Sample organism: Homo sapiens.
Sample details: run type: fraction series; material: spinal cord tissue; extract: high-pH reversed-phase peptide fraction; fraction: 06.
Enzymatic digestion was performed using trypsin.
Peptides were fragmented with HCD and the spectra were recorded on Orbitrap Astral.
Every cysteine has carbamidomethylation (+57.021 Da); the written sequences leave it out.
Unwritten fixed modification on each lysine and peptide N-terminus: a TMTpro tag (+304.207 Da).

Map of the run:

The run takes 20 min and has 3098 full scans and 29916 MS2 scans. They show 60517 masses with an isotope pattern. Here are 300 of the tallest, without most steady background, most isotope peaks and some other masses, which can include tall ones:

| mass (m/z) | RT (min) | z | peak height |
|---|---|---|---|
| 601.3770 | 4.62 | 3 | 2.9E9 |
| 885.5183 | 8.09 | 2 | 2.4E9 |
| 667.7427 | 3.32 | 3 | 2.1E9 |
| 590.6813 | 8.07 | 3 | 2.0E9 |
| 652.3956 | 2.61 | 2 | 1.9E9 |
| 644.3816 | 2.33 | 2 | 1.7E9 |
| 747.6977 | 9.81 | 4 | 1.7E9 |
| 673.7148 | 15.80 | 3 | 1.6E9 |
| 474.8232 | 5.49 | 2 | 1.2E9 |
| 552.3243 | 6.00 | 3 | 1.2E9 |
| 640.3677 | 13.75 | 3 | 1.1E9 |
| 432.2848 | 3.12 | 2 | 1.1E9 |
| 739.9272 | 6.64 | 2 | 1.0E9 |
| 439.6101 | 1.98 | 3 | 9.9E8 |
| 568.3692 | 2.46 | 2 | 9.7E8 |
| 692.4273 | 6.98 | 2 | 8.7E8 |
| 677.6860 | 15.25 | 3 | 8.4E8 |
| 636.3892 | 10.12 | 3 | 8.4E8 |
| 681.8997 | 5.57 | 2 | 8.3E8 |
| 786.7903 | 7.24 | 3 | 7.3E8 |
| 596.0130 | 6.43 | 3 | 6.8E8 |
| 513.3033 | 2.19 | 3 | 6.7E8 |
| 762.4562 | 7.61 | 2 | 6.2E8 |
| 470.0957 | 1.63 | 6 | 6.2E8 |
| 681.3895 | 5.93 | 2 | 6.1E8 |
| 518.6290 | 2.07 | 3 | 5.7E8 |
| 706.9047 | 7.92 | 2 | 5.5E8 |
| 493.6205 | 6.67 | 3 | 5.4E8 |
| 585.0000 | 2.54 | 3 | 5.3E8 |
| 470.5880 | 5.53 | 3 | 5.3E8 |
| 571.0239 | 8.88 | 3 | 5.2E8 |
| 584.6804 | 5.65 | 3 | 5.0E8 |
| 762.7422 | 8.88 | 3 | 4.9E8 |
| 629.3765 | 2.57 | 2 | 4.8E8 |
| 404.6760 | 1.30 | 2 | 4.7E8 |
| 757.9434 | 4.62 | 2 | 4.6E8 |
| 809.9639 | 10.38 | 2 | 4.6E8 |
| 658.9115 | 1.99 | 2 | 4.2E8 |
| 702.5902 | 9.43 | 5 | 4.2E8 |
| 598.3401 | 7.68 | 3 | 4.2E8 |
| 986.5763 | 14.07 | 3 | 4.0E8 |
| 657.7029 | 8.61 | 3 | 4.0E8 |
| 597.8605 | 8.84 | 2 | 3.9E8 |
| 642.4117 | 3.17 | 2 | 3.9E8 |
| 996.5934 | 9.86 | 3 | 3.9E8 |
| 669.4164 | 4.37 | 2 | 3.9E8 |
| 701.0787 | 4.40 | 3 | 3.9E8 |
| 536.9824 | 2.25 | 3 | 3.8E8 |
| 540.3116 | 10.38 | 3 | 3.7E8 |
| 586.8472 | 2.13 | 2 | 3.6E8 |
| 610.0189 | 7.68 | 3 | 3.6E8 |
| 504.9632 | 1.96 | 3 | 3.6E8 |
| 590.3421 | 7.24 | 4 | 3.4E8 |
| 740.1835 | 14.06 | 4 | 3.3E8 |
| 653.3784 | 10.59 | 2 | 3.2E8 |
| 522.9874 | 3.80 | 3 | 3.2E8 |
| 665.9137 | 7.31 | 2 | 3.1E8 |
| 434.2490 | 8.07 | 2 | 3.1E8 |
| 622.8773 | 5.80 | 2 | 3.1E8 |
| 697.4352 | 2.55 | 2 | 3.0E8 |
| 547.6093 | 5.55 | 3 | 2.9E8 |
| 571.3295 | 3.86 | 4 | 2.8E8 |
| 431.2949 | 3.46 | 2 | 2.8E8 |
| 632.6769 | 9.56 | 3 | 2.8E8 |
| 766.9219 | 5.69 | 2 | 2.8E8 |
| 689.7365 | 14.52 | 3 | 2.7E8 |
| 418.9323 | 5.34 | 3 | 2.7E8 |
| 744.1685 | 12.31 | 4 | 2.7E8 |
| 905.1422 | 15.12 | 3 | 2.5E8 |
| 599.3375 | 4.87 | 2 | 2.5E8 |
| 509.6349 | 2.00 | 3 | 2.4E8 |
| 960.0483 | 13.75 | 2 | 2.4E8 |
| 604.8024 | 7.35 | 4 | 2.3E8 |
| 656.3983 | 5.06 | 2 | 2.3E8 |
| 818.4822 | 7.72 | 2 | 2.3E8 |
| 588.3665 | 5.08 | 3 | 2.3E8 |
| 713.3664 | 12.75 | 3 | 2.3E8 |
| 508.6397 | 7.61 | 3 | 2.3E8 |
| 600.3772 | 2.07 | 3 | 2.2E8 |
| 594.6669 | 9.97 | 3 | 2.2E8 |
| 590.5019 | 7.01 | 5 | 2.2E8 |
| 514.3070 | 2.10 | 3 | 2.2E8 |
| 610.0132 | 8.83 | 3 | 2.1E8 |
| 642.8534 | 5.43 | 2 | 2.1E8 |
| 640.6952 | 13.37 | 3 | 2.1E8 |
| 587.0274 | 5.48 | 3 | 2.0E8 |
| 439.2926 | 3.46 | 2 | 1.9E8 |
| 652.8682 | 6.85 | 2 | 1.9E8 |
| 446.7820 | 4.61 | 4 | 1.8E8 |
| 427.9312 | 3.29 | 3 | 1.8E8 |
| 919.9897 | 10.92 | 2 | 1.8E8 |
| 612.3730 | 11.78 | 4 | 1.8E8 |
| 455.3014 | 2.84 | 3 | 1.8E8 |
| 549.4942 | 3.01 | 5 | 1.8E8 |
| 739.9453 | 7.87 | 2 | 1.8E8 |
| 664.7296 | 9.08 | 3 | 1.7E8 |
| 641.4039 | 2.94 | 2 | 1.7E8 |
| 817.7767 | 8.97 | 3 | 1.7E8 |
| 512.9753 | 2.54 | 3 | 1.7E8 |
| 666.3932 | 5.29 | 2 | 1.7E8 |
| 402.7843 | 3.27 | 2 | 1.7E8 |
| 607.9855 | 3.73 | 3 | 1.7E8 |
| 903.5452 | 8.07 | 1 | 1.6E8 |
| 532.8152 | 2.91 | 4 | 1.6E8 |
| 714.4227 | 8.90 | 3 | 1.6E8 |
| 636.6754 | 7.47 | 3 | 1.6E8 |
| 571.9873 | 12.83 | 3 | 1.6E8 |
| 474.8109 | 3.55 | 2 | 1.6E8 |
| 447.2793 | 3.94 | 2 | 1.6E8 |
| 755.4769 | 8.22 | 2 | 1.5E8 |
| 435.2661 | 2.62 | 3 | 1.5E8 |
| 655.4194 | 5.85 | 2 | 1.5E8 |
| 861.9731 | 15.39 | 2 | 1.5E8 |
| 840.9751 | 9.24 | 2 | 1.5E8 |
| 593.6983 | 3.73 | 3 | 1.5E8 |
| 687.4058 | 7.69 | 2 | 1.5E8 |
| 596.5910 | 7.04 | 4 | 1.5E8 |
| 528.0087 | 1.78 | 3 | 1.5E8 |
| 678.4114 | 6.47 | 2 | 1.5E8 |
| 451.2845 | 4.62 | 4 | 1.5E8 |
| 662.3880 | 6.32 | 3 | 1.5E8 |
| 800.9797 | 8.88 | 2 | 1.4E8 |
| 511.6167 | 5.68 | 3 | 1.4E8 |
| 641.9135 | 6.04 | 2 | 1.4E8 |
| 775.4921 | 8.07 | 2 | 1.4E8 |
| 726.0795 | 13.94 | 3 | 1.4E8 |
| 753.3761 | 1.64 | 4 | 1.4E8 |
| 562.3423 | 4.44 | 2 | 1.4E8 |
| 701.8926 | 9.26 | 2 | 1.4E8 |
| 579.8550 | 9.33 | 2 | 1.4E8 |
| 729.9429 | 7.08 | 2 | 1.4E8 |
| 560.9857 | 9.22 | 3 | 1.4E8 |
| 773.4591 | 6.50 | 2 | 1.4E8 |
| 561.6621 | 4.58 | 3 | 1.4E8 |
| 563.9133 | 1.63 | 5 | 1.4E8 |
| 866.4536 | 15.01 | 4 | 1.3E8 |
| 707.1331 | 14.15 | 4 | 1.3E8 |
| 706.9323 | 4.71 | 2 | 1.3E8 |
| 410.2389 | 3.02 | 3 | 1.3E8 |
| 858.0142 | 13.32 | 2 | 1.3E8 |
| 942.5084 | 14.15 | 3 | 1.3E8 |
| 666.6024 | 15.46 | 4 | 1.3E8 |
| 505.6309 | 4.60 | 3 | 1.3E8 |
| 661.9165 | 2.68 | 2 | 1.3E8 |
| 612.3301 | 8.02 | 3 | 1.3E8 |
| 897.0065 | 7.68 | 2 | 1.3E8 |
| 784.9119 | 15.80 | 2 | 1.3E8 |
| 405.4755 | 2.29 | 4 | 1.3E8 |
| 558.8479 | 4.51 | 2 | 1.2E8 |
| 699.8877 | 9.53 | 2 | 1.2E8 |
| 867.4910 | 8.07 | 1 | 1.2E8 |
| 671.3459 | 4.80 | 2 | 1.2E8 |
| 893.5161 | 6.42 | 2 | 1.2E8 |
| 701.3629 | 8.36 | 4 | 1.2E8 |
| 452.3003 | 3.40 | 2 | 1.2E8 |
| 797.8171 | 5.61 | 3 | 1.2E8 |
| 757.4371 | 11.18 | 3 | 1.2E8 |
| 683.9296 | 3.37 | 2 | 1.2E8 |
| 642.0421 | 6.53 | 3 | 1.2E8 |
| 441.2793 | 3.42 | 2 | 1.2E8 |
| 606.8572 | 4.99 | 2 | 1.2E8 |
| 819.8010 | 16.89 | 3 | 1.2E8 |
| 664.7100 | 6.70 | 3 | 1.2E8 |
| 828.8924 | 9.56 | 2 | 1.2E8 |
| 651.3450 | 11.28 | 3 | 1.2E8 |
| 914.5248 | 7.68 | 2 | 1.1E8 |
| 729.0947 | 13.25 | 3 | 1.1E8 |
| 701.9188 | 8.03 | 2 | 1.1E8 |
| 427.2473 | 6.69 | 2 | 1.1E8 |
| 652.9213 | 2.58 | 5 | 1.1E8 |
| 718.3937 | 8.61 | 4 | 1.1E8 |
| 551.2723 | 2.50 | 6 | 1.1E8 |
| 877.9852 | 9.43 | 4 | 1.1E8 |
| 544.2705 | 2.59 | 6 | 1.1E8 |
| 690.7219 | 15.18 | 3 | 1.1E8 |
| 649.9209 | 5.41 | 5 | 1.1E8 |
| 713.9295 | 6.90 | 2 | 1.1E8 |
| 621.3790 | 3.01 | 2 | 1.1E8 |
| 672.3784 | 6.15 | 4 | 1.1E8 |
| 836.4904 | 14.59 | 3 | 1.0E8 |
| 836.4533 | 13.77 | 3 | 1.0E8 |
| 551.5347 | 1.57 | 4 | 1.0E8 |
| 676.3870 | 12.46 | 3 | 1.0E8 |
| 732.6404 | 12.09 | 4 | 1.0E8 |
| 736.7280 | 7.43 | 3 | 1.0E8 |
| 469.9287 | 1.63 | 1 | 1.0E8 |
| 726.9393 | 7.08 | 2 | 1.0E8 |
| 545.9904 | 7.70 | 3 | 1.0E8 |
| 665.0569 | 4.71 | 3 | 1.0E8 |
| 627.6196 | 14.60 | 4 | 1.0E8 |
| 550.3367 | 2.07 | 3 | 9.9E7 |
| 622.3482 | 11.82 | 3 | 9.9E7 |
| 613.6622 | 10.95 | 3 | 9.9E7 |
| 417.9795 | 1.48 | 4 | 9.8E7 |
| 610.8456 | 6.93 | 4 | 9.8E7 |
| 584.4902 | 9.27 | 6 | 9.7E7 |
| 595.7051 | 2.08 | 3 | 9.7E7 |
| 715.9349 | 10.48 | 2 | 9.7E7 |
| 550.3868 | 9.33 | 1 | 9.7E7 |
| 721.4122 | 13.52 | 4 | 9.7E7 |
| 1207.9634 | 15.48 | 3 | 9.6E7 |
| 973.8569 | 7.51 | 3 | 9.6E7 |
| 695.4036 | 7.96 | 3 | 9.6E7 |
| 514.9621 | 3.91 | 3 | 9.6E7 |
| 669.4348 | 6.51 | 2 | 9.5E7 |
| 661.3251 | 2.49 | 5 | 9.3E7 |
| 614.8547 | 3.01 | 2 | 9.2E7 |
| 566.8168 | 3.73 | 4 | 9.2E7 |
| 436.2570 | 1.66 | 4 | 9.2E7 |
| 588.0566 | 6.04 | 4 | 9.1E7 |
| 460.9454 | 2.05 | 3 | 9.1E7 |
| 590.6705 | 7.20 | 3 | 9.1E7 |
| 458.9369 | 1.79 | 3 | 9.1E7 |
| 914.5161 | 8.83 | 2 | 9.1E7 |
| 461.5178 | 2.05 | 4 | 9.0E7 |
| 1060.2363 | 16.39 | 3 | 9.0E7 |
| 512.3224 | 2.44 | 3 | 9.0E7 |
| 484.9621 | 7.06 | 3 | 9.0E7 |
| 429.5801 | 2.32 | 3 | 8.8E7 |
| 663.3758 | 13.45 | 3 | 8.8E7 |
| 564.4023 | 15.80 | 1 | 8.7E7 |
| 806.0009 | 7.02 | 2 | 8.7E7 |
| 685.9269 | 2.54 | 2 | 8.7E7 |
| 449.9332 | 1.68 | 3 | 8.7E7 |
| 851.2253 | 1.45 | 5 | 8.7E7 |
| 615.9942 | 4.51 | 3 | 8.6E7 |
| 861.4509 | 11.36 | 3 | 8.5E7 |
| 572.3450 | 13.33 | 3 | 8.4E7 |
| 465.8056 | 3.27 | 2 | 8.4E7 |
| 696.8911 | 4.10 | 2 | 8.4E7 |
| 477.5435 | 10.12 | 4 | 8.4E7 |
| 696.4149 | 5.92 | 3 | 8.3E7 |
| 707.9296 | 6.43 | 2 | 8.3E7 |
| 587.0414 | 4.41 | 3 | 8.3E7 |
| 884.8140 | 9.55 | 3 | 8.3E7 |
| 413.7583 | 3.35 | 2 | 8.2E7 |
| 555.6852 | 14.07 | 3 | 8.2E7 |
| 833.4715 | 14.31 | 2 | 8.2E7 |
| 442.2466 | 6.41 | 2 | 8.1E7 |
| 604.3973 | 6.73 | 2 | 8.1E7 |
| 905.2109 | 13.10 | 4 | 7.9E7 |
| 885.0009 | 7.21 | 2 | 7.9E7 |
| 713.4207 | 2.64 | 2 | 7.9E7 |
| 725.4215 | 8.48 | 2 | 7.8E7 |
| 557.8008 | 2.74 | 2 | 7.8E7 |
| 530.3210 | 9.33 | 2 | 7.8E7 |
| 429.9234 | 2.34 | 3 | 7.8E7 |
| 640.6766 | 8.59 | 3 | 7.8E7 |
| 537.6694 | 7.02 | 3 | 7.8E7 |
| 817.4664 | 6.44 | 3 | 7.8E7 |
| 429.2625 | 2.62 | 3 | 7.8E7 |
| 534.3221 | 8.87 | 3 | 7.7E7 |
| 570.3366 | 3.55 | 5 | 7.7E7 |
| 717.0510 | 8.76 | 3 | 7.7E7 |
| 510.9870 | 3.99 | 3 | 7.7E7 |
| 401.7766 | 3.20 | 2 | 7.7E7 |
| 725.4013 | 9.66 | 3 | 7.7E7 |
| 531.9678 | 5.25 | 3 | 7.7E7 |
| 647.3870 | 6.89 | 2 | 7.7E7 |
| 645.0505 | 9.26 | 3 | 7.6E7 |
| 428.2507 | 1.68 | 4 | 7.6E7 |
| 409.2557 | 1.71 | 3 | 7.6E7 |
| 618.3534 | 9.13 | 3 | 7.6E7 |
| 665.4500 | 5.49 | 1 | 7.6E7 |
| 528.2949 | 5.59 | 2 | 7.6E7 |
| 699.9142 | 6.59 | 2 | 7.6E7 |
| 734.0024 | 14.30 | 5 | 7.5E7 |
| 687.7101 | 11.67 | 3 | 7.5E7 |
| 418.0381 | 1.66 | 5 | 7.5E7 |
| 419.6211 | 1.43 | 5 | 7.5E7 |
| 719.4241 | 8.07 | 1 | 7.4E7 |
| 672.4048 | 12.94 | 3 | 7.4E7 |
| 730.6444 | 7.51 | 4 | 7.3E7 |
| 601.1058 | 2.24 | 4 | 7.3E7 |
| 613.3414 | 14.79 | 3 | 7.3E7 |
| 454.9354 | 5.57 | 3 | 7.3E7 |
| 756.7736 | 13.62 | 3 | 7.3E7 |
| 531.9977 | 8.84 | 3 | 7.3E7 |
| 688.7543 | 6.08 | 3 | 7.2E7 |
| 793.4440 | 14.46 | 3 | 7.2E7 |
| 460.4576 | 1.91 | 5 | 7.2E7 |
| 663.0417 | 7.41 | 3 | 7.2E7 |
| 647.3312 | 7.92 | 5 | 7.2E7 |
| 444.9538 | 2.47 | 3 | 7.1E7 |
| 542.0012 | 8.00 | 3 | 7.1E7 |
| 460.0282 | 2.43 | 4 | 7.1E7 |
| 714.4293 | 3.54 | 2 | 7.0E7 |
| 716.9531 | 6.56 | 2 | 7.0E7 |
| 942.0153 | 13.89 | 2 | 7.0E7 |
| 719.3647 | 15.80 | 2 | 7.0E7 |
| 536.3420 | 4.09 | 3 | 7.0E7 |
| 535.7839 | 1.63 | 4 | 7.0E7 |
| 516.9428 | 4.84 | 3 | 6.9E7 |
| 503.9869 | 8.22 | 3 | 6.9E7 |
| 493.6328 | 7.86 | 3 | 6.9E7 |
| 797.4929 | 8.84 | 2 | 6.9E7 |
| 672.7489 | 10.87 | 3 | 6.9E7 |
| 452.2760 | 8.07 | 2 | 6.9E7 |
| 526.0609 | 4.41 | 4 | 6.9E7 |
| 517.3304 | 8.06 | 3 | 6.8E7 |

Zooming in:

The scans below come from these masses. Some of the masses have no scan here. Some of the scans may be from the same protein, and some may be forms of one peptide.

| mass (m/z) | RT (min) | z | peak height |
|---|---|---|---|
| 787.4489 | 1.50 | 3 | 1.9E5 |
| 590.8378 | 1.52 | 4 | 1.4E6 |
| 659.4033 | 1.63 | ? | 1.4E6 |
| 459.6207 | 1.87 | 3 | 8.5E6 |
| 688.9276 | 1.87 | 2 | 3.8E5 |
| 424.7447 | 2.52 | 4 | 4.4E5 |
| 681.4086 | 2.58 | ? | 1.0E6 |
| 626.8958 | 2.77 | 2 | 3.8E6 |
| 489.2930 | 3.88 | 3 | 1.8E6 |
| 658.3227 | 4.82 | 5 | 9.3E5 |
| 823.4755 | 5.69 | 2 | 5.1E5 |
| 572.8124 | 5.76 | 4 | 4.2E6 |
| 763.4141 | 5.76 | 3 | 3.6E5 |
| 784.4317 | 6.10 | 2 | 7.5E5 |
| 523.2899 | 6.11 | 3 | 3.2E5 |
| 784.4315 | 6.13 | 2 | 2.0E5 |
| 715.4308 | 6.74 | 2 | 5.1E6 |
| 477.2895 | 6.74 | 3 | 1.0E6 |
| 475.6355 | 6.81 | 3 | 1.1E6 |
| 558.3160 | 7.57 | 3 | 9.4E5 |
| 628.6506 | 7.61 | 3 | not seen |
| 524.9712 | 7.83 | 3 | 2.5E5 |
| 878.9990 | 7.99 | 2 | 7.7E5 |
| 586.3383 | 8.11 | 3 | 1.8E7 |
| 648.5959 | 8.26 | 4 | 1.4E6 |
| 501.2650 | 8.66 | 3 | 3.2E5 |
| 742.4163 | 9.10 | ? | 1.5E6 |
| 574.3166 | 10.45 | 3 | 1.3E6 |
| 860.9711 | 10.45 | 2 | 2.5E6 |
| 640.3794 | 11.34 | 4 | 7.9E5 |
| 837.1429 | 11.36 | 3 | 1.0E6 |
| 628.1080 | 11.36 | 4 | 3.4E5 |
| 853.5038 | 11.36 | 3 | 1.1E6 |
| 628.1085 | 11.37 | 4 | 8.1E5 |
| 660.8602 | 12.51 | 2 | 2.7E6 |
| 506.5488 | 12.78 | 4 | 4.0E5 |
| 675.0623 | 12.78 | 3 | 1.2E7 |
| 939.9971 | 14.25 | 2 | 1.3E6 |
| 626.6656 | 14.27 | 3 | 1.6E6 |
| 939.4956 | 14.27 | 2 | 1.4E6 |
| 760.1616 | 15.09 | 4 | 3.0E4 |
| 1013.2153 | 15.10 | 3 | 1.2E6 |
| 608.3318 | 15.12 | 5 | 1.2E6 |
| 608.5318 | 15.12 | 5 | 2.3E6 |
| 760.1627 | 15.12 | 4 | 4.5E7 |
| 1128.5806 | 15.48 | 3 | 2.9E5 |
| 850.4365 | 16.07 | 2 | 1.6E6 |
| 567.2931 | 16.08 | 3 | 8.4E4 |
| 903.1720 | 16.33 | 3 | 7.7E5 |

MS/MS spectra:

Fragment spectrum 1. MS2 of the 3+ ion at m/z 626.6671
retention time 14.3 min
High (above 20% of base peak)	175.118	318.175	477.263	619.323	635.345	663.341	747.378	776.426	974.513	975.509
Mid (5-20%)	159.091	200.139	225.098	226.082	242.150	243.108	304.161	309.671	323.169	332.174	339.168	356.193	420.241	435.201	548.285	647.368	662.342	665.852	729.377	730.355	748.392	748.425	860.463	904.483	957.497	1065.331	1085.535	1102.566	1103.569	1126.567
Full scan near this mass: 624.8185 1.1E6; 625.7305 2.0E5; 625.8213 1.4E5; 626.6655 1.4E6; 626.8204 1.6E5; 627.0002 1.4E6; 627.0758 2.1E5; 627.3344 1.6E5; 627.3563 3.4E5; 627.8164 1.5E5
Possible identities:
1. DGWIQNLQALMER | 0.99
Source protein: Tuberin (TSC2, P49815)
Annotation:
mz,ion
175.12,y1
304.16,y2
435.20,y3
548.29,y4
619.32,y5
747.38,y6
860.46,y7
974.51,y8
1102.57,y9
420.24,b1
477.26,b2
663.34,b3
776.43,b4
904.48,b5
729.38,y6-H2O
730.36,y6-NH3
1085.54,y9-NH3
635.35,a3
748.43,a4
242.15,IQ internal
243.11,QN internal
356.19,IQN internal
159.09,imm W
975.51,y8+i

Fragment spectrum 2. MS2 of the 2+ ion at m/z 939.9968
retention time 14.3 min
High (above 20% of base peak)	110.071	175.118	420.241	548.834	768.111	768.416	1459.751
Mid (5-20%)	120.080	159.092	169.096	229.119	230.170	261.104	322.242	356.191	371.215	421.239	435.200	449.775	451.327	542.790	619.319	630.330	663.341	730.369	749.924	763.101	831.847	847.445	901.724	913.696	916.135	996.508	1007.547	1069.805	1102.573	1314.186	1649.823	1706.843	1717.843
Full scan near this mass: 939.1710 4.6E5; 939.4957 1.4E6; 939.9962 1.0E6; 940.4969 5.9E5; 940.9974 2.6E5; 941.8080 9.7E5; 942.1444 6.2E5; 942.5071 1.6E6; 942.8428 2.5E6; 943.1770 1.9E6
Possible identities:
1. DGWIQNLQALMER at M+1 | 0.99
Source protein: Tuberin (TSC2, P49815)
Annotation:
mz,ion
175.12,y1
435.20,y3
619.32,y5
1102.57,y9
420.24,b1
663.34,b3
356.19,IQN internal
159.09,imm W

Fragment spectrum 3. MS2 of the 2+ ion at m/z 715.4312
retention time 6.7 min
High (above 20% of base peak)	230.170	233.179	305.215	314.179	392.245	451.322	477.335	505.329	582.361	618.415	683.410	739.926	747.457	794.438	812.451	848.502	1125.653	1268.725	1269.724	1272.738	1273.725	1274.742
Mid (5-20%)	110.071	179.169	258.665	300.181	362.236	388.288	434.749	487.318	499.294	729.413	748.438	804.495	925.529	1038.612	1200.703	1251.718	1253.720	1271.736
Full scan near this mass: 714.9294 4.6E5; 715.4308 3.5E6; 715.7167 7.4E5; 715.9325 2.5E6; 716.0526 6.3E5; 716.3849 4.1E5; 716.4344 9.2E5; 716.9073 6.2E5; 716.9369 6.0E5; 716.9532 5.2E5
Possible identities:
1. SIIETMK | 0.99
Source protein: SH3 domain-containing kinase-binding protein 1 (SH3KBP1, Q96B97)
Annotation:
mz,ion
451.32,y1
582.36,y2
683.41,y3
812.45,y4
925.53,y5
1038.61,y6
392.25,b1
505.33,b2
618.42,b3
747.46,b4
848.50,b5
794.44,y4-H2O
487.32,b2-H2O
477.34,a2
305.22,whole tag

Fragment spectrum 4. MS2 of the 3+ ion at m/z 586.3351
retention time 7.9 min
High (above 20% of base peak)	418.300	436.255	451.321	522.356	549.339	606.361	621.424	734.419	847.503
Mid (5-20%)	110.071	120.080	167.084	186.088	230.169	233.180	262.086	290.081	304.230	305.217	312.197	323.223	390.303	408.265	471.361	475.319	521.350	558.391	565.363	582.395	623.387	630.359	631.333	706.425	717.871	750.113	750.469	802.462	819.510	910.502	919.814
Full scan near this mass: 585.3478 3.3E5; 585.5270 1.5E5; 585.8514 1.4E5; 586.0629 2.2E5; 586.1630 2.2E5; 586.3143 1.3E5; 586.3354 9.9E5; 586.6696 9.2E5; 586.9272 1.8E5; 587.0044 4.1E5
Possible identities:
1. MIGQICEVAK | 0.99
Source protein: Tuberin (TSC2, P49815)
Annotation:
mz,ion
451.32,y1
522.36,y2
621.42,y3
750.47,y4
910.50,y5
436.26,b1
549.34,b2
606.36,b3
734.42,b4
847.50,b5
521.35,a2
706.43,a4
819.51,a5
186.09,GQ internal
262.09,CE-CO internal
290.08,CE internal
305.22,whole tag

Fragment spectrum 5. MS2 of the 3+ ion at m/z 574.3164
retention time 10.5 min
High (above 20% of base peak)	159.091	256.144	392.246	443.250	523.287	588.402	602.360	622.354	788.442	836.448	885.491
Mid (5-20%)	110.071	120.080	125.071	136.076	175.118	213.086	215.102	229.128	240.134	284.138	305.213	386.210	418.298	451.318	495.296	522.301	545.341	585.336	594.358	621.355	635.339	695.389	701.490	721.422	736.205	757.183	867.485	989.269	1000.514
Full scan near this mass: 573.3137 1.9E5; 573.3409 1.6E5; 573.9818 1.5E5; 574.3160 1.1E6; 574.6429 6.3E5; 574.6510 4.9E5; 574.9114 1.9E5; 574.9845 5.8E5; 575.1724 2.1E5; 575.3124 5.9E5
Possible identities:
1. SMVVDPWGTVVAR | 0.99
Source protein: Deaminated glutathione amidase (NIT1, Q86X76)
Annotation:
mz,ion
175.12,y1
545.34,y5
602.36,y6
788.44,y7
885.49,y8
443.25,y8(2+)
1000.51,y9
392.25,b1
523.29,b2
622.35,b3
721.42,b4
836.45,b5
229.13,y2-NH3
585.34,y6-NH3
386.21,y7-NH3(2+)
867.49,y8-H2O
495.30,a2
594.36,a3
213.09,DP internal
215.10,VD internal
256.14,PW-CO internal
284.14,PW internal
159.09,imm W
305.21,whole tag

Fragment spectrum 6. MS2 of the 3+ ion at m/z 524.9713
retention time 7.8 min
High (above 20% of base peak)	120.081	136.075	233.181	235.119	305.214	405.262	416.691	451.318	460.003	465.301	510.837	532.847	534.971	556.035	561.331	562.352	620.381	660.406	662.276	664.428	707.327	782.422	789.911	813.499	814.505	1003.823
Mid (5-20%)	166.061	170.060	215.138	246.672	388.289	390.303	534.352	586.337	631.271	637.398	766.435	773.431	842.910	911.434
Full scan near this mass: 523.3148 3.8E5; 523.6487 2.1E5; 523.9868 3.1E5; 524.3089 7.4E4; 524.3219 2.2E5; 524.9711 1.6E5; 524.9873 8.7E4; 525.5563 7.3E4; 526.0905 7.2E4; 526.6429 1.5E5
Possible identities:
1. QQVFEWK | 0.98
Source protein: Alpha-L-iduronidase (IDUA, P35475)
Annotation:
mz,ion
451.32,y1
637.40,y2
766.44,y3
561.33,b2
660.41,b3
120.08,imm F
305.21,whole tag

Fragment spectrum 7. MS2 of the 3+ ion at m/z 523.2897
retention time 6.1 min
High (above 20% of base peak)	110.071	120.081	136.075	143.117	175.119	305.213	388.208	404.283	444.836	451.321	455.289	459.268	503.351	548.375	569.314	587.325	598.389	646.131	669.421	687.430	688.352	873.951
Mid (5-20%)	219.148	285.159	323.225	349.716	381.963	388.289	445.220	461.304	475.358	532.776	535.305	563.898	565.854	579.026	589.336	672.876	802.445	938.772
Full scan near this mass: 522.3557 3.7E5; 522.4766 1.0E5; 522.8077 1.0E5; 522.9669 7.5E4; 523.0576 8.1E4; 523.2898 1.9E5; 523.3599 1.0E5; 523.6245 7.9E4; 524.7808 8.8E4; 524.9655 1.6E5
Possible identities:
1. VVPSYMQAVNR | 0.99
Source protein: Importin-4 (IPO4, Q8TEX9)
Annotation:
mz,ion
175.12,y1
459.27,y4
587.33,y5
404.28,b1
503.35,b2
687.43,b4
669.42,b4-H2O
475.36,a2
136.08,imm Y
305.21,whole tag

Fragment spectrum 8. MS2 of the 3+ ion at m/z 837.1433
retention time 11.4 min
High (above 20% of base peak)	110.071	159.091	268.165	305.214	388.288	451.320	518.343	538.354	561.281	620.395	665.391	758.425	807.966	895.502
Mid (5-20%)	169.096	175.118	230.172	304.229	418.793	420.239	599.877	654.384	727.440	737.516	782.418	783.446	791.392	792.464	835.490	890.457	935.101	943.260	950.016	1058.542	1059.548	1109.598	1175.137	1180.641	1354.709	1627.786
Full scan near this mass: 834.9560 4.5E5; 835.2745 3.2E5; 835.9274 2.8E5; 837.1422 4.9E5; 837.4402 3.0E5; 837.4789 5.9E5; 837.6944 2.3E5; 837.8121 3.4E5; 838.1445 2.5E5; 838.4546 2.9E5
Possible identities:
1. KVAQYMADVLEDSK | 0.99
Source protein: V-type proton ATPase subunit C 1 (ATP6V1C1, P21283)
Annotation:
mz,ion
451.32,y1
538.35,y2
782.42,y4
895.50,y5
1109.60,y7
1180.64,y8
737.52,b1
418.79,b2(2+)
518.34,b4(2+)
599.88,b5(2+)
665.39,b6(2+)
758.43,b8(2+)
807.97,b9(2+)
305.21,whole tag

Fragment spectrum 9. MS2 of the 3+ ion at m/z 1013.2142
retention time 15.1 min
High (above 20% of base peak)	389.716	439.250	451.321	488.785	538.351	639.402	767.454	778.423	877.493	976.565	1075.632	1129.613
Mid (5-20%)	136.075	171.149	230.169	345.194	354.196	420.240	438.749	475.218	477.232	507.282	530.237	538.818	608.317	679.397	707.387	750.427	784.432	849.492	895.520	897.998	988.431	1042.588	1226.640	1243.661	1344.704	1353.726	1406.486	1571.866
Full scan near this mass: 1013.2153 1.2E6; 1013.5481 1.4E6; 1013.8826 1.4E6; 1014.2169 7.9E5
Possible identities:
1. DSTVAVVVYDITNLNSFQQTSK | 0.99
Source protein: Ras-related protein Rab-6B (RAB6B, Q9NRW1)
Annotation:
mz,ion
451.32,y1
538.35,y2
639.40,y3
767.45,y4
895.52,y5
1042.59,y6
1129.61,y7
1243.66,y8
420.24,b1
507.28,b2
608.32,b3
707.39,b4
778.42,b5
877.49,b6
976.57,b7
1075.63,b8
1353.73,b10
750.43,y4-NH3
439.25,y5-H2O(2+)
1226.64,y8-NH3
679.40,a4
477.23,VVYD internal
136.08,imm Y

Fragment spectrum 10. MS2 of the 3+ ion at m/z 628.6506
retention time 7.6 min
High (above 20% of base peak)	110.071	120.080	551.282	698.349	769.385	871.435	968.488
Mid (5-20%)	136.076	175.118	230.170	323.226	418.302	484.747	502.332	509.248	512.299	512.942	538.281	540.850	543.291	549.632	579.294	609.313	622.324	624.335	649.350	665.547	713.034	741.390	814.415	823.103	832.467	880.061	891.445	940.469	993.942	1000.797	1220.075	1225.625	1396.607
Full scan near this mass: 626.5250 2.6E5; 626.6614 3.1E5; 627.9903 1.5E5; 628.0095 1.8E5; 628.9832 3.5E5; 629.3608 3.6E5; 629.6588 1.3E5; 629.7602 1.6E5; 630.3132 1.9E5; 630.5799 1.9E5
Possible identities:
1. MDFAFPGSTNSLHR | 0.99
Source protein: Integrin beta-4 (ITGB4, P16144)
Annotation:
mz,ion
175.12,y1
814.42,y7
871.44,y8
968.49,y9
484.75,y9(2+)
551.28,b2
698.35,b3
769.39,b4
609.31,y5-NH3
741.39,a4
110.07,imm H
120.08,imm F

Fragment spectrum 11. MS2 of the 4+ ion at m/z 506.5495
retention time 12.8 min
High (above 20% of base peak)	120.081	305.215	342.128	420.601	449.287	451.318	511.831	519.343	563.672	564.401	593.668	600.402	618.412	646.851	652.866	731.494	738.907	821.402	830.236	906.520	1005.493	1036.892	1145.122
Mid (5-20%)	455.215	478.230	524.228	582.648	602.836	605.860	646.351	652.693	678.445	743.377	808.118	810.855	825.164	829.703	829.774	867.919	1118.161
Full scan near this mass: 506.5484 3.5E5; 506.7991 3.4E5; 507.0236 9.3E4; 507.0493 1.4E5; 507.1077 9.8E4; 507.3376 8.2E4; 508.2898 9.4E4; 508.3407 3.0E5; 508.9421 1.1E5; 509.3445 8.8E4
Possible identities:
1. LTVLPDEICNLK | 0.99
Source protein: Leucine-rich repeat-containing protein 57 (LRRC57, Q8N9N7)
Annotation:
mz,ion
451.32,y1
564.40,y2
678.45,y3
646.85,y8(2+)
519.34,b2
618.41,b3
731.49,b4
600.40,b3-H2O
342.13,PDE internal
455.22,LPDE internal
305.22,whole tag

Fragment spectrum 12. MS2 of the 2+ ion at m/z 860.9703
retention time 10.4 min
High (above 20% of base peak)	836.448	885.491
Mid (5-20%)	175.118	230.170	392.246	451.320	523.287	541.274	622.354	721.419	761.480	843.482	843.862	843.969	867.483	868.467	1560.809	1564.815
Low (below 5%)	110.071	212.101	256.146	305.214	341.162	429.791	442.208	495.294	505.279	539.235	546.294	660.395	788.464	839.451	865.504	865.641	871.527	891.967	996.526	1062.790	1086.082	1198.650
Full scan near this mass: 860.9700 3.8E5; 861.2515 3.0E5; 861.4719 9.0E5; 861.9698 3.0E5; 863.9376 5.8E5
The same neutral mass as scan 5, at another charge and at about the same time. Shared peaks include scan 5's b1, b2, b3, b4, b5, y1 and y8.
Possible identities:
1. SMVVDPWGTVVAR | 0.99
Source protein: Deaminated glutathione amidase (NIT1, Q86X76)
Annotation:
mz,ion
175.12,y1
885.49,y8
1198.65,y11
392.25,b1
523.29,b2
622.35,b3
721.42,b4
836.45,b5
867.48,y8-H2O
868.47,y8-NH3
505.28,b2-H2O
495.29,a2
341.16,PWG internal
442.21,PWGT internal
541.27,PWGTV internal
305.21,whole tag

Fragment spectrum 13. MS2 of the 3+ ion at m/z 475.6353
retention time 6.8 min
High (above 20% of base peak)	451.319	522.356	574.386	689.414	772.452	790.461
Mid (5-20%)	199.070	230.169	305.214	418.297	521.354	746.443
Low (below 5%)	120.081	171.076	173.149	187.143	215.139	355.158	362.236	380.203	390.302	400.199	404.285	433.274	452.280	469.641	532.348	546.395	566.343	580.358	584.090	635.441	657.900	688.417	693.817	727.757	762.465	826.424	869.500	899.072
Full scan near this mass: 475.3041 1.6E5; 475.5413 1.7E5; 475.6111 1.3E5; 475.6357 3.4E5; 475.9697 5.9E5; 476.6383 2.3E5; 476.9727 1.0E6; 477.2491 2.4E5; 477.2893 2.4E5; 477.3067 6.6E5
Possible identities:
1. LGVDTIAK | 0.99
Source protein: UBX domain-containing protein 6 (UBXN6, Q9BZV1)
Annotation:
mz,ion
451.32,y1
522.36,y2
635.44,y3
418.30,b1
574.39,b3
689.41,b4
790.46,b5
772.45,b5-H2O
390.30,a1
546.40,a3
762.47,a5
187.14,TI-CO internal
215.14,TI internal
305.21,whole tag

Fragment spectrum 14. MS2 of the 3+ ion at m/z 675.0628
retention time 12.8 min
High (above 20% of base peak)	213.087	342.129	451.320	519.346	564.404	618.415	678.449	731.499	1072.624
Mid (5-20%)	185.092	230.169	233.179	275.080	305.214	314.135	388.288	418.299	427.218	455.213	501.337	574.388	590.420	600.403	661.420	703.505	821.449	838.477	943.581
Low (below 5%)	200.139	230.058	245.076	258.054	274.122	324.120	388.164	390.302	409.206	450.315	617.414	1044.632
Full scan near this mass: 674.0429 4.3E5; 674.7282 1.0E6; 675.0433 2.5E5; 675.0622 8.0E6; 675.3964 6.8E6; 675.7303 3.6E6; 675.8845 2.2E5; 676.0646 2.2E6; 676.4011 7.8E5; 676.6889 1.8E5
The same neutral mass as scan 11, in a different charge state and at about the same time. Recurring here: scan 11's b2, b3, b4, y1, y2 and y3.
Possible identities:
1. LTVLPDEICNLK | 0.99
Source protein: Leucine-rich repeat-containing protein 57 (LRRC57, Q8N9N7)
Annotation:
mz,ion
451.32,y1
564.40,y2
678.45,y3
838.48,y4
418.30,b1
519.35,b2
618.42,b3
731.50,b4
943.58,b6
1072.62,b7
661.42,y3-NH3
821.45,y4-NH3
501.34,b2-H2O
600.40,b3-H2O
390.30,a1
590.42,a3
703.51,a4
1044.63,a7
185.09,PD-CO internal
213.09,PD internal
245.08,DE internal
274.12,IC internal
275.08,CN internal
324.12,PDE-H2O internal
342.13,PDE internal
388.16,ICN internal
455.21,LPDE internal
305.21,whole tag

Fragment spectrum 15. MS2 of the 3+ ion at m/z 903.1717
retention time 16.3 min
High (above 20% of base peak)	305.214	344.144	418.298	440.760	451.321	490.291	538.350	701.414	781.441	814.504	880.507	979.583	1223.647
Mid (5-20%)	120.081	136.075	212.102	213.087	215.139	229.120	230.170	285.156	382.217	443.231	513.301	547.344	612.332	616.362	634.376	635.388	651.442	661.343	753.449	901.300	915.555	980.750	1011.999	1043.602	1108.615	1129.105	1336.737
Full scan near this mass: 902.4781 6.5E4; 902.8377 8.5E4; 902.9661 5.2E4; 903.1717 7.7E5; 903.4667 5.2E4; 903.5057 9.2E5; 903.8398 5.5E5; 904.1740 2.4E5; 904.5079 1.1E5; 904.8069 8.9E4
Possible identities:
1. IESFVVEDIATGVQTLYSK | 0.99
Source protein: Antiviral innate immune response receptor RIG-I (RIGI, O95786)
Annotation:
mz,ion
451.32,y1
538.35,y2
701.41,y3
814.50,y4
915.56,y5
1043.60,y6
418.30,b1
547.34,b2
634.38,b3
781.44,b4
880.51,b5
979.58,b6
1108.62,b7
1223.65,b8
1336.74,b9
513.30,y6-H2O(2+)
616.36,b3-H2O
753.45,a4
215.14,TL internal
229.12,VE internal
285.16,GVQ internal
344.14,VED internal
120.08,imm F
136.08,imm Y
305.21,whole tag

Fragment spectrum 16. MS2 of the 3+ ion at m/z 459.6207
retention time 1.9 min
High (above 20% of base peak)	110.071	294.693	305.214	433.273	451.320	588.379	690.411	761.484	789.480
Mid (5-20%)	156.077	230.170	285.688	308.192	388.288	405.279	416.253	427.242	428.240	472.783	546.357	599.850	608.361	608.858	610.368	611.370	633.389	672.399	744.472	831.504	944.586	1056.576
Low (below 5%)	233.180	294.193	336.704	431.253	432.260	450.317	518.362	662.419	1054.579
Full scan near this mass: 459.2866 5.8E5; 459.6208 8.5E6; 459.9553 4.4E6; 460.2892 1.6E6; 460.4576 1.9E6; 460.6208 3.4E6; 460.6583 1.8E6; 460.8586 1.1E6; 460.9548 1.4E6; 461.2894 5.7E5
Possible identities:
1. QISGVHK | 0.99
Source protein: Integrin beta-4 (ITGB4, P16144)
Annotation:
mz,ion
451.32,y1
588.38,y2
294.69,y2(2+)
744.47,y4
831.50,y5
416.25,y5(2+)
944.59,y6
433.27,b1
546.36,b2
633.39,b3
690.41,b4
789.48,b5
672.40,b4-H2O
405.28,a1
518.36,a2
662.42,a4
761.48,a5
110.07,imm H
305.21,whole tag

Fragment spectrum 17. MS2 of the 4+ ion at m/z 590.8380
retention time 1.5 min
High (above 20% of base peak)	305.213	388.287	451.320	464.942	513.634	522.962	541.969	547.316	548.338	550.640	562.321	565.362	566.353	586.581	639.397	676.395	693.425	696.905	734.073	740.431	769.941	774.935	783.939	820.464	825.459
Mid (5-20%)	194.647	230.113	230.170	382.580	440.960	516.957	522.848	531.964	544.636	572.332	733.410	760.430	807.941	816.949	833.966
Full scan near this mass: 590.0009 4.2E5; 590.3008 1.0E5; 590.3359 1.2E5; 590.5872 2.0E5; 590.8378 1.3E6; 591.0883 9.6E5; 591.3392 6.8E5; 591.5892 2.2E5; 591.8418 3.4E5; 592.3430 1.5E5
Possible identities:
1. KRPATDDSSTQNK | 0.99
Source protein: Cyclin-dependent kinase inhibitor 1B (CDKN1B, P46527)
Annotation:
mz,ion
451.32,y1
565.36,y2
693.43,y3
639.40,b6(2+)
696.91,b7(2+)
464.94,b7(3+)
740.43,b8(2+)
783.94,b9(2+)
522.96,b9(3+)
548.34,y2-NH3
676.40,y3-NH3
522.85,b4-NH3(2+)
774.94,b9-H2O(2+)
825.46,b10-H2O(2+)
586.58,prec-NH3(4+)
230.11,TQ internal
305.21,whole tag

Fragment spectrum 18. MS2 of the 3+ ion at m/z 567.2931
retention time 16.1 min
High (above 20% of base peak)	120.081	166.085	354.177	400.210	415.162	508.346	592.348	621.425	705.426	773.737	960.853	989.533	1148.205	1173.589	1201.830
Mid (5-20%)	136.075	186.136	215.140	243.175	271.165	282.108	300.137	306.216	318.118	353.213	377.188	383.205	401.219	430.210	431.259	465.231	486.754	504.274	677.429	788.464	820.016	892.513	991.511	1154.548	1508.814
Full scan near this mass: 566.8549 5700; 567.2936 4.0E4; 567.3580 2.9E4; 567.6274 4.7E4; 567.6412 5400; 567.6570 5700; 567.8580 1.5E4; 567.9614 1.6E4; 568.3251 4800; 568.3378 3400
Possible identities:
1. TWITNSPMADLF | 0.70
Source protein: Glutaryl-CoA dehydrogenase, mitochondrial (GCDH, Q92947), if the peptide is right
Annotation:
mz,ion
166.09,y1
465.23,y4
592.35,b2
705.43,b3
788.46,b4-H2O
989.53,b6-H2O
677.43,a3
300.14,PMA internal
383.21,WIT-H2O internal
401.22,WIT internal
415.16,PMAD internal
120.08,imm F

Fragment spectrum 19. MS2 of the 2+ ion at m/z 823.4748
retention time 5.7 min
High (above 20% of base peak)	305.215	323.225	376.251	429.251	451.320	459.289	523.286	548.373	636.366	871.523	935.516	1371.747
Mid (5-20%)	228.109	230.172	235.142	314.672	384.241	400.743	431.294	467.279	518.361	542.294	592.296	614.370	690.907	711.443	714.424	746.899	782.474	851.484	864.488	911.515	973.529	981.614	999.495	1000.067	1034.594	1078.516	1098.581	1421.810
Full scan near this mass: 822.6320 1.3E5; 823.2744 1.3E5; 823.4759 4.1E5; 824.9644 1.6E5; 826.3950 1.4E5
Possible identities:
1. AM(+15.99)IVEAYPK | 0.99
Source protein: Trifunctional enzyme subunit beta, mitochondrial (HADHB, P55084)
Annotation:
mz,ion
451.32,y1
548.37,y2
782.47,y4
911.52,y5
376.25,b1
523.29,b2
636.37,b3
864.49,b5
935.52,b6
1098.58,b7
459.29,b2-CH4SO
871.52,b6-CH4SO
305.22,whole tag

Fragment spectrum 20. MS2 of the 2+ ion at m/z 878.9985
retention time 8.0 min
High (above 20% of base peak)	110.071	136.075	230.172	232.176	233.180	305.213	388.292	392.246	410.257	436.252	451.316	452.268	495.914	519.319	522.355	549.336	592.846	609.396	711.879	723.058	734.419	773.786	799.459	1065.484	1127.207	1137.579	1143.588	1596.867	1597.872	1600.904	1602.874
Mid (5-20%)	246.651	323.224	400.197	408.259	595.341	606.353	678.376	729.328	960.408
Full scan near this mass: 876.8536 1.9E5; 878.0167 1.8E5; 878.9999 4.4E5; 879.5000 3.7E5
The same neutral mass as scan 4, at another charge and at about the same time. The peaks in common include scan 4's b1, b2, b3, b4, y1 and y2.
Possible identities:
1. MIGQICEVAK | 0.99
Source protein: Tuberin (TSC2, P49815)
Annotation:
mz,ion
451.32,y1
522.36,y2
436.25,b1
549.34,b2
606.35,b3
734.42,b4
408.26,a1
305.21,whole tag

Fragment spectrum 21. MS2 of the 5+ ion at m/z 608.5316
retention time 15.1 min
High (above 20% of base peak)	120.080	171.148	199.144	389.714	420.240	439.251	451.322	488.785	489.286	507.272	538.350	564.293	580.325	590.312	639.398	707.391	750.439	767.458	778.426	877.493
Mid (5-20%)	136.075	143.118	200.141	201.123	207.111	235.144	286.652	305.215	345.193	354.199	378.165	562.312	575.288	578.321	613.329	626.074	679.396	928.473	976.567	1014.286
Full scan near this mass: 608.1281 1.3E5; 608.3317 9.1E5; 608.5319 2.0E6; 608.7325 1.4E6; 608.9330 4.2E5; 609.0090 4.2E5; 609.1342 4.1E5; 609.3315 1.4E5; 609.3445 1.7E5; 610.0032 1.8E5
Possible identities:
1. DSTVAVVVYDITNLNSFQQTSK at M+1 | 0.90
Source protein: Ras-related protein Rab-6B (RAB6B, Q9NRW1)
Annotation:
mz,ion
451.32,y1
538.35,y2
639.40,y3
767.46,y4
420.24,b1
507.27,b2
707.39,b4
778.43,b5
877.49,b6
976.57,b7
750.44,y4-NH3
439.25,y5-H2O(2+)
613.33,y8-H2O(2+)
590.31,b3-H2O
580.33,a3
679.40,a4
171.15,VV-CO internal
199.14,VV internal
201.12,TV internal
378.17,VYD internal
120.08,imm F
136.08,imm Y
305.22,whole tag

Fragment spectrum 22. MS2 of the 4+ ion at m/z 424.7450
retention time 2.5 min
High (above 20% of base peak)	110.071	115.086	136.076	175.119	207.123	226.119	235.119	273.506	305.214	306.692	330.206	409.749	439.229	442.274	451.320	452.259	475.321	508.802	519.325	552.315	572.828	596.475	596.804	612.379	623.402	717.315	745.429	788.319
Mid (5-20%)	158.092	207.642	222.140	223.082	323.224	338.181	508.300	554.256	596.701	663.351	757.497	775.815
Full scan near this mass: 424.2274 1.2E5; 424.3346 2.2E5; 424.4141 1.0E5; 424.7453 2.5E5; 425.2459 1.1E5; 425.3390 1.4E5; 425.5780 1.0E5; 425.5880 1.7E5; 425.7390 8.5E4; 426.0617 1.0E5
Possible identities:
1. IGHPHGLQITYR | 0.99
Source protein: Arf-GAP with dual PH domain-containing protein 2 (ADAP2, Q9NPF8)
Annotation:
mz,ion
175.12,y1
338.18,y2
439.23,y3
552.32,y4
475.32,b2
612.38,b3
306.69,b3(2+)
452.26,b6(2+)
508.80,b7(2+)
572.83,b8(2+)
158.09,y1-NH3
663.35,y5-NH3
207.12,HP-CO internal
235.12,HP internal
110.07,imm H
136.08,imm Y
305.21,whole tag

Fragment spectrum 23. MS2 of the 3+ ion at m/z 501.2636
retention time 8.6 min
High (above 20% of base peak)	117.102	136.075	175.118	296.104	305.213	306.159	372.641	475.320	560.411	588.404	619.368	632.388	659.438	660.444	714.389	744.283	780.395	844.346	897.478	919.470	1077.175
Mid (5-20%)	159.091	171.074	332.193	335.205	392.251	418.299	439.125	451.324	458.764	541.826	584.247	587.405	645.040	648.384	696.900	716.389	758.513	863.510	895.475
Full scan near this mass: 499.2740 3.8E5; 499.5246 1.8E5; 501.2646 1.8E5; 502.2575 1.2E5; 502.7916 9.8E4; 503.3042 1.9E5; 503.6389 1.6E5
Possible identities:
1. IGLAVCYDMR | 0.99
Source protein: Deaminated glutathione amidase (NIT1, Q86X76)
Annotation:
mz,ion
175.12,y1
306.16,y2
584.25,y4
744.28,y5
372.64,y5(2+)
418.30,b1
475.32,b2
588.40,b3
659.44,b4
758.51,b5
560.41,a3
439.13,CYD internal
136.08,imm Y
305.21,whole tag

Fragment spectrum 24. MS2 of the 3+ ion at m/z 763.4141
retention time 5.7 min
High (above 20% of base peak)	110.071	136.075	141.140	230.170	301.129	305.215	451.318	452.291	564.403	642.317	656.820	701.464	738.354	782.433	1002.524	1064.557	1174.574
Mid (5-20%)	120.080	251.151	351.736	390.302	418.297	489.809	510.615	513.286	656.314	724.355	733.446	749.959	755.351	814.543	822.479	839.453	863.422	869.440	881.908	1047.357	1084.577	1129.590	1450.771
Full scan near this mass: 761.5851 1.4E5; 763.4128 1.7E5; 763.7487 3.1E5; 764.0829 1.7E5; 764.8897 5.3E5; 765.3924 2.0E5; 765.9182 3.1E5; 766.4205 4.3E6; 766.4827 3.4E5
Possible identities:
1. INSYGYGDHYIHIK | 0.99
Source protein: DnaJ homolog subfamily A member 3, mitochondrial (DNAJA3, Q96EY1)
Annotation:
mz,ion
451.32,y1
564.40,y2
701.46,y3
814.54,y4
418.30,b1
782.43,b4
839.45,b5
1002.52,b6
1174.57,b8
656.31,b9(2+)
390.30,a1
251.15,IH internal
301.13,HY internal
110.07,imm H
136.08,imm Y
305.22,whole tag

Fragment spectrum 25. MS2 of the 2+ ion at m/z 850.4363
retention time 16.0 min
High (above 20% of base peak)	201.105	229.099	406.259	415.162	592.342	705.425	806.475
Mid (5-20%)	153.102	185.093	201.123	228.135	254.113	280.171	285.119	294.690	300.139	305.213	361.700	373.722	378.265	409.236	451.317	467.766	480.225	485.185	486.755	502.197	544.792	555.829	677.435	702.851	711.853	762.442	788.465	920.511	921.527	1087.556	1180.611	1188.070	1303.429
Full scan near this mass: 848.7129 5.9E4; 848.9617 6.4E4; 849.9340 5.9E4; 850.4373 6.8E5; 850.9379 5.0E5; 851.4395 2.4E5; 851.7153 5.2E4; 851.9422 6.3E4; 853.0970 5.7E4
Possible identities:
1. TWITNSPMADLF | 0.50
Source protein: Glutaryl-CoA dehydrogenase, mitochondrial (GCDH, Q92947), if the peptide is right
Annotation:
mz,ion
406.26,b1
592.34,b2
705.43,b3
806.48,b4
920.51,b5
788.47,b4-H2O
378.27,a1
677.44,a3
185.09,SP internal
201.11,PM-CO internal
229.10,PM internal
300.14,PMA internal
415.16,PMAD internal
305.21,whole tag

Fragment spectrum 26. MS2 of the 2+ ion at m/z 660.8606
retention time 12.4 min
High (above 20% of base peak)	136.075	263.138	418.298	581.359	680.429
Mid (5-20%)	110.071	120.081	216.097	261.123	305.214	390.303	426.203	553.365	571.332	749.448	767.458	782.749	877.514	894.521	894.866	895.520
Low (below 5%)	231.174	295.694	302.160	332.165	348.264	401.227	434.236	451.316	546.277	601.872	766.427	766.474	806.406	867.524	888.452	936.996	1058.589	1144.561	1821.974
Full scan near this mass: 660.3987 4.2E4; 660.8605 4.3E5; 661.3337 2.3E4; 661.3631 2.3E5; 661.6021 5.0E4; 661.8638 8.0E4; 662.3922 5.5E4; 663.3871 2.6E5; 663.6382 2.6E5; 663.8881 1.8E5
Possible identities:
1. IYVSQYPF | 0.99
Source protein: Fibulin-5 (FBLN5, Q9UBX5)
Annotation:
mz,ion
263.14,y2
426.20,y3
418.30,b1
581.36,b2
680.43,b3
767.46,b4
895.52,b5
1058.59,b6
749.45,b4-H2O
877.51,b5-H2O
390.30,a1
553.37,a2
867.52,a5
216.10,SQ internal
261.12,YP internal
120.08,imm F
136.08,imm Y
305.21,whole tag

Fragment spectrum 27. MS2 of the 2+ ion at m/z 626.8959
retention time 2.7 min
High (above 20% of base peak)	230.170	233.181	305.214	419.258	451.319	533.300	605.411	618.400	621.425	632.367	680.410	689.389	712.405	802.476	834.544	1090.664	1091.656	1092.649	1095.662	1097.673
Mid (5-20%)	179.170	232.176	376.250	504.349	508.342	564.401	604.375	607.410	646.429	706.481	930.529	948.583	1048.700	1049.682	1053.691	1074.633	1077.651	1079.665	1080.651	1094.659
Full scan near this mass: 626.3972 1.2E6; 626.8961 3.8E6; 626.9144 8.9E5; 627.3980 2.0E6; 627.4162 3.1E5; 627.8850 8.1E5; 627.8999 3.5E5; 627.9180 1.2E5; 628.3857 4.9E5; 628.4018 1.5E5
Possible identities:
1. NGGVGIK | 0.98
Source protein: Heat shock protein 105 kDa (HSPH1, Q92598)
Annotation:
mz,ion
451.32,y1
564.40,y2
621.43,y3
834.54,y6
419.26,b1
533.30,b3
632.37,b4
689.39,b5
802.48,b6
604.38,a4
305.21,whole tag

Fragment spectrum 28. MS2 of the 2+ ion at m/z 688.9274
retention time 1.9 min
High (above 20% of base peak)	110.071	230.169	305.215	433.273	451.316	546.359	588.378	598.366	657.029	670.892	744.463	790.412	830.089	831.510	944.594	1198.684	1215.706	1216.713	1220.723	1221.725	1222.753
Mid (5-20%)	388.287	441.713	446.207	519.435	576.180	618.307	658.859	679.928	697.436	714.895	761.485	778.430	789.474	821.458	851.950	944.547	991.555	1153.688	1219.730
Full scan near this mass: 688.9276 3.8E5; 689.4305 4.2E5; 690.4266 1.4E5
Same neutral mass as scan 16, at another charge and at about the same time. Shared peaks include that scan's b1, b2, b5, y1, y2, y4, y5 and y6.
Possible identities:
1. QISGVHK | 0.98
Source protein: Integrin beta-4 (ITGB4, P16144)
Annotation:
mz,ion
451.32,y1
588.38,y2
744.46,y4
831.51,y5
944.59,y6
433.27,b1
546.36,b2
789.47,b5
761.49,a5
679.93,prec-H2O(2+)
110.07,imm H
305.22,whole tag

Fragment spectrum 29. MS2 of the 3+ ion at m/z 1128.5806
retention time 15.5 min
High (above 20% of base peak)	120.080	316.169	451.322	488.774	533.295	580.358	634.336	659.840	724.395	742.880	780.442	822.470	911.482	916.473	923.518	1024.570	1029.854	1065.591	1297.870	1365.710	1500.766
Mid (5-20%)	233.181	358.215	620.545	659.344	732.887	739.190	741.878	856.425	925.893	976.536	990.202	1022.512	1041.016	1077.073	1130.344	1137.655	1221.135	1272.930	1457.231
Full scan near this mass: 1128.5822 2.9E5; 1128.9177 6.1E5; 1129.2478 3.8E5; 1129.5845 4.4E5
Possible identities:
1. PYGTVTAANSSFLTDGASAMLIMAEEK | 0.90
Source protein: Trifunctional enzyme subunit beta, mitochondrial (HADHB, P55084)
Annotation:
mz,ion
451.32,y1
580.36,y2
780.44,y4
911.48,y5
1024.57,y6
1137.66,y7
822.47,b5
923.52,b6
1065.59,b8
1500.77,b12
976.54,b7-H2O
316.17,AML internal
358.22,MLI internal
120.08,imm F

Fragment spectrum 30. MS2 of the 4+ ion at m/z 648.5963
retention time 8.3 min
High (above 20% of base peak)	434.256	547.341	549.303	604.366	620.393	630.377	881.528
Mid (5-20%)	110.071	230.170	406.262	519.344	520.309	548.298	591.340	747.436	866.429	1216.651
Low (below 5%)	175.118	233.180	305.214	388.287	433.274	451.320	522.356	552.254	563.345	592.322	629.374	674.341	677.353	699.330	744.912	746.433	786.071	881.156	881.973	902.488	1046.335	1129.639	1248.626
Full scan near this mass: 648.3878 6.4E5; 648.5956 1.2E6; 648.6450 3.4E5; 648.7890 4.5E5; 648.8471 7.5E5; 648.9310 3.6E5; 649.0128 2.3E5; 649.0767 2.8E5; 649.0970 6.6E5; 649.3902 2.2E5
Possible identities:
1. ASGAVGLSYGAHSNLCINQLVR | 0.90
Source protein: Isovaleryl-CoA dehydrogenase, mitochondrial (IVD, P26440)
Annotation:
mz,ion
175.12,y1
629.37,y5
902.49,y7
1216.65,y10
677.35,y11(2+)
866.43,y15(2+)
520.31,b3
591.34,b4
747.44,b6
563.35,a4
110.07,imm H
305.21,whole tag

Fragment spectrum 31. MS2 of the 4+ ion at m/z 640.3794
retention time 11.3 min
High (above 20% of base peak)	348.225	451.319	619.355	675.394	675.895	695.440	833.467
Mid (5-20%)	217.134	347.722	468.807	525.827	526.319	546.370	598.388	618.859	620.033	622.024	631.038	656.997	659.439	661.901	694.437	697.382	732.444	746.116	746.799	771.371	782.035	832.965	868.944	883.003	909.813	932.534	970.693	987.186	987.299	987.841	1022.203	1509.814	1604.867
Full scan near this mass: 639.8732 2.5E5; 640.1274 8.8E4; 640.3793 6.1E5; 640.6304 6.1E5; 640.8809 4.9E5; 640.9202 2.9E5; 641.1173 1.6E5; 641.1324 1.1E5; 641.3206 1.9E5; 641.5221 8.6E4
Possible identities:
1. KAQDEGLLSDVVPFK | 0.99
Source protein: Trifunctional enzyme subunit beta, mitochondrial (HADHB, P55084)
Annotation:
mz,ion
451.32,y1
598.39,y2
695.44,y3
348.23,y3(2+)
468.81,b3(2+)
526.32,b4(2+)
619.36,b6(2+)
675.90,b7(2+)
732.44,b8(2+)
833.47,b10(2+)
883.00,b11(2+)
932.53,b12(2+)
1604.87,y12-H2O

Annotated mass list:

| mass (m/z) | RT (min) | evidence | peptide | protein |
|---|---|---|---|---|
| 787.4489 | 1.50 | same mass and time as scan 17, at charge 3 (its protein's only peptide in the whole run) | KRPATDDSSTQNK | CDKN1B (rests on one peptide) |
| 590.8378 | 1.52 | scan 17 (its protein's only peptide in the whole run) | KRPATDDSSTQNK | CDKN1B (rests on one peptide) |
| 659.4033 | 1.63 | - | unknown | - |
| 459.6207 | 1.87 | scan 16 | QISGVHK | ITGB4 |
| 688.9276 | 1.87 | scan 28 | QISGVHK | ITGB4 |
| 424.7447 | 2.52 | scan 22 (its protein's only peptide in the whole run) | IGHPHGLQITYR | ADAP2 (rests on one peptide) |
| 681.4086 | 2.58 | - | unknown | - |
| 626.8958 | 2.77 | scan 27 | NGGVGIK | HSPH1 |
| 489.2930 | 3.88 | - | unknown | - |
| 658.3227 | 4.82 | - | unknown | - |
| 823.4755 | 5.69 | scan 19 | AM(+15.99)IVEAYPK | HADHB |
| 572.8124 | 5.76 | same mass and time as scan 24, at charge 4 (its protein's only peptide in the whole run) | INSYGYGDHYIHIK | DNAJA3 (rests on one peptide) |
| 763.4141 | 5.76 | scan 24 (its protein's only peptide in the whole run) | INSYGYGDHYIHIK | DNAJA3 (rests on one peptide) |
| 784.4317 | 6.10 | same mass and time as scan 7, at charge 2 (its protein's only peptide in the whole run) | VVPSYMQAVNR | IPO4 (rests on one peptide) |
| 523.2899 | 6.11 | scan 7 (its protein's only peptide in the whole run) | VVPSYMQAVNR | IPO4 (rests on one peptide) |
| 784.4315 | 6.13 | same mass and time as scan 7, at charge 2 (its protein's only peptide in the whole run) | VVPSYMQAVNR | IPO4 (rests on one peptide) |
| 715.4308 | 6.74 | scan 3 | SIIETMK | SH3KBP1 |
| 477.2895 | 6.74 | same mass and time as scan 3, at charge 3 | SIIETMK | SH3KBP1 |
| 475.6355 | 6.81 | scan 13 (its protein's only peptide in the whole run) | LGVDTIAK | UBXN6 (rests on one peptide) |
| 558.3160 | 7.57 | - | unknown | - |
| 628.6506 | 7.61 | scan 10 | MDFAFPGSTNSLHR | ITGB4 |
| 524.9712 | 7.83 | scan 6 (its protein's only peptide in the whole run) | QQVFEWK | IDUA (rests on one peptide) |
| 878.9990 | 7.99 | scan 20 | MIGQICEVAK | TSC2 |
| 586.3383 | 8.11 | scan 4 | MIGQICEVAK | TSC2 |
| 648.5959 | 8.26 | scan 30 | ASGAVGLSYGAHSNLCINQLVR | IVD |
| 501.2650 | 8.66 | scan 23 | IGLAVCYDMR | NIT1 |
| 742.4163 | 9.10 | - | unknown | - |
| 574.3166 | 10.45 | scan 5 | SMVVDPWGTVVAR | NIT1 |
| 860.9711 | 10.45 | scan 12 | SMVVDPWGTVVAR | NIT1 |
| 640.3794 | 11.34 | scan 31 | KAQDEGLLSDVVPFK | HADHB |
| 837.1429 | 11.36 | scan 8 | KVAQYMADVLEDSK | ATP6V1C1 |
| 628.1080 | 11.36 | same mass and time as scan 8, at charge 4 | KVAQYMADVLEDSK | ATP6V1C1 |
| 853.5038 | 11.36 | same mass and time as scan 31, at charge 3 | KAQDEGLLSDVVPFK | HADHB |
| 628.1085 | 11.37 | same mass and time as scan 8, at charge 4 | KVAQYMADVLEDSK | ATP6V1C1 |
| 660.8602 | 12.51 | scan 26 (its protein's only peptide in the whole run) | IYVSQYPF | FBLN5 (rests on one peptide) |
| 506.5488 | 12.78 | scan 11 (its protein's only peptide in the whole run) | LTVLPDEICNLK | LRRC57 (rests on one peptide) |
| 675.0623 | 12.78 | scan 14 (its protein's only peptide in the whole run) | LTVLPDEICNLK | LRRC57 (rests on one peptide) |
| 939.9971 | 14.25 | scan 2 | DGWIQNLQALMER at M+1 | TSC2 |
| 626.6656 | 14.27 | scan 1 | DGWIQNLQALMER | TSC2 |
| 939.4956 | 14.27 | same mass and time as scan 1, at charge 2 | DGWIQNLQALMER | TSC2 |
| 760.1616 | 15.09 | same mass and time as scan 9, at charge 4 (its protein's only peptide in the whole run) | DSTVAVVVYDITNLNSFQQTSK | RAB6B (rests on one peptide) |
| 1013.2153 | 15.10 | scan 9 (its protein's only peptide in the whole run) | DSTVAVVVYDITNLNSFQQTSK | RAB6B (rests on one peptide) |
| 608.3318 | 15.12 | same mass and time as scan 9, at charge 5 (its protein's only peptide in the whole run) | DSTVAVVVYDITNLNSFQQTSK | RAB6B (rests on one peptide) |
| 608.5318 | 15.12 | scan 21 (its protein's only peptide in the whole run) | DSTVAVVVYDITNLNSFQQTSK at M+1 | RAB6B (rests on one peptide) |
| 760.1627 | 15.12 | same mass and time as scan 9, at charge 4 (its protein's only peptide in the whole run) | DSTVAVVVYDITNLNSFQQTSK | RAB6B (rests on one peptide) |
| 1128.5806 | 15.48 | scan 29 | PYGTVTAANSSFLTDGASAMLIMAEEK | HADHB |
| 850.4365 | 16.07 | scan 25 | TWITNSPMADLF (uncertain) | GCDH, if the peptide is right |
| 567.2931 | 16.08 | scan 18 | TWITNSPMADLF (uncertain) | GCDH, if the peptide is right |
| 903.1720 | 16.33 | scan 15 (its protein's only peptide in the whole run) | IESFVVEDIATGVQTLYSK | RIGI (rests on one peptide) |

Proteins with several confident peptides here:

- Scans 1, 2, 4 and 20: 2 peptides of Tuberin (TSC2, P49815). These scans cover residues 60-69 and 439-451 of its 1807 residues.
- Scans 5, 12 and 23: 2 peptides of Deaminated glutathione amidase (NIT1, Q86X76). These scans cover residues 198-207 and 272-284 of its 327 residues.
- Scans 10, 16 and 28: 2 peptides of Integrin beta-4 (ITGB4, P16144). These scans cover residues 857-863 and 1447-1460 of its 1822 residues.
- Scans 19, 29 and 31: 3 peptides of Trifunctional enzyme subunit beta, mitochondrial (HADHB, P55084). These scans cover residues 254-268, 299-325 and 466-474 of its 474 residues.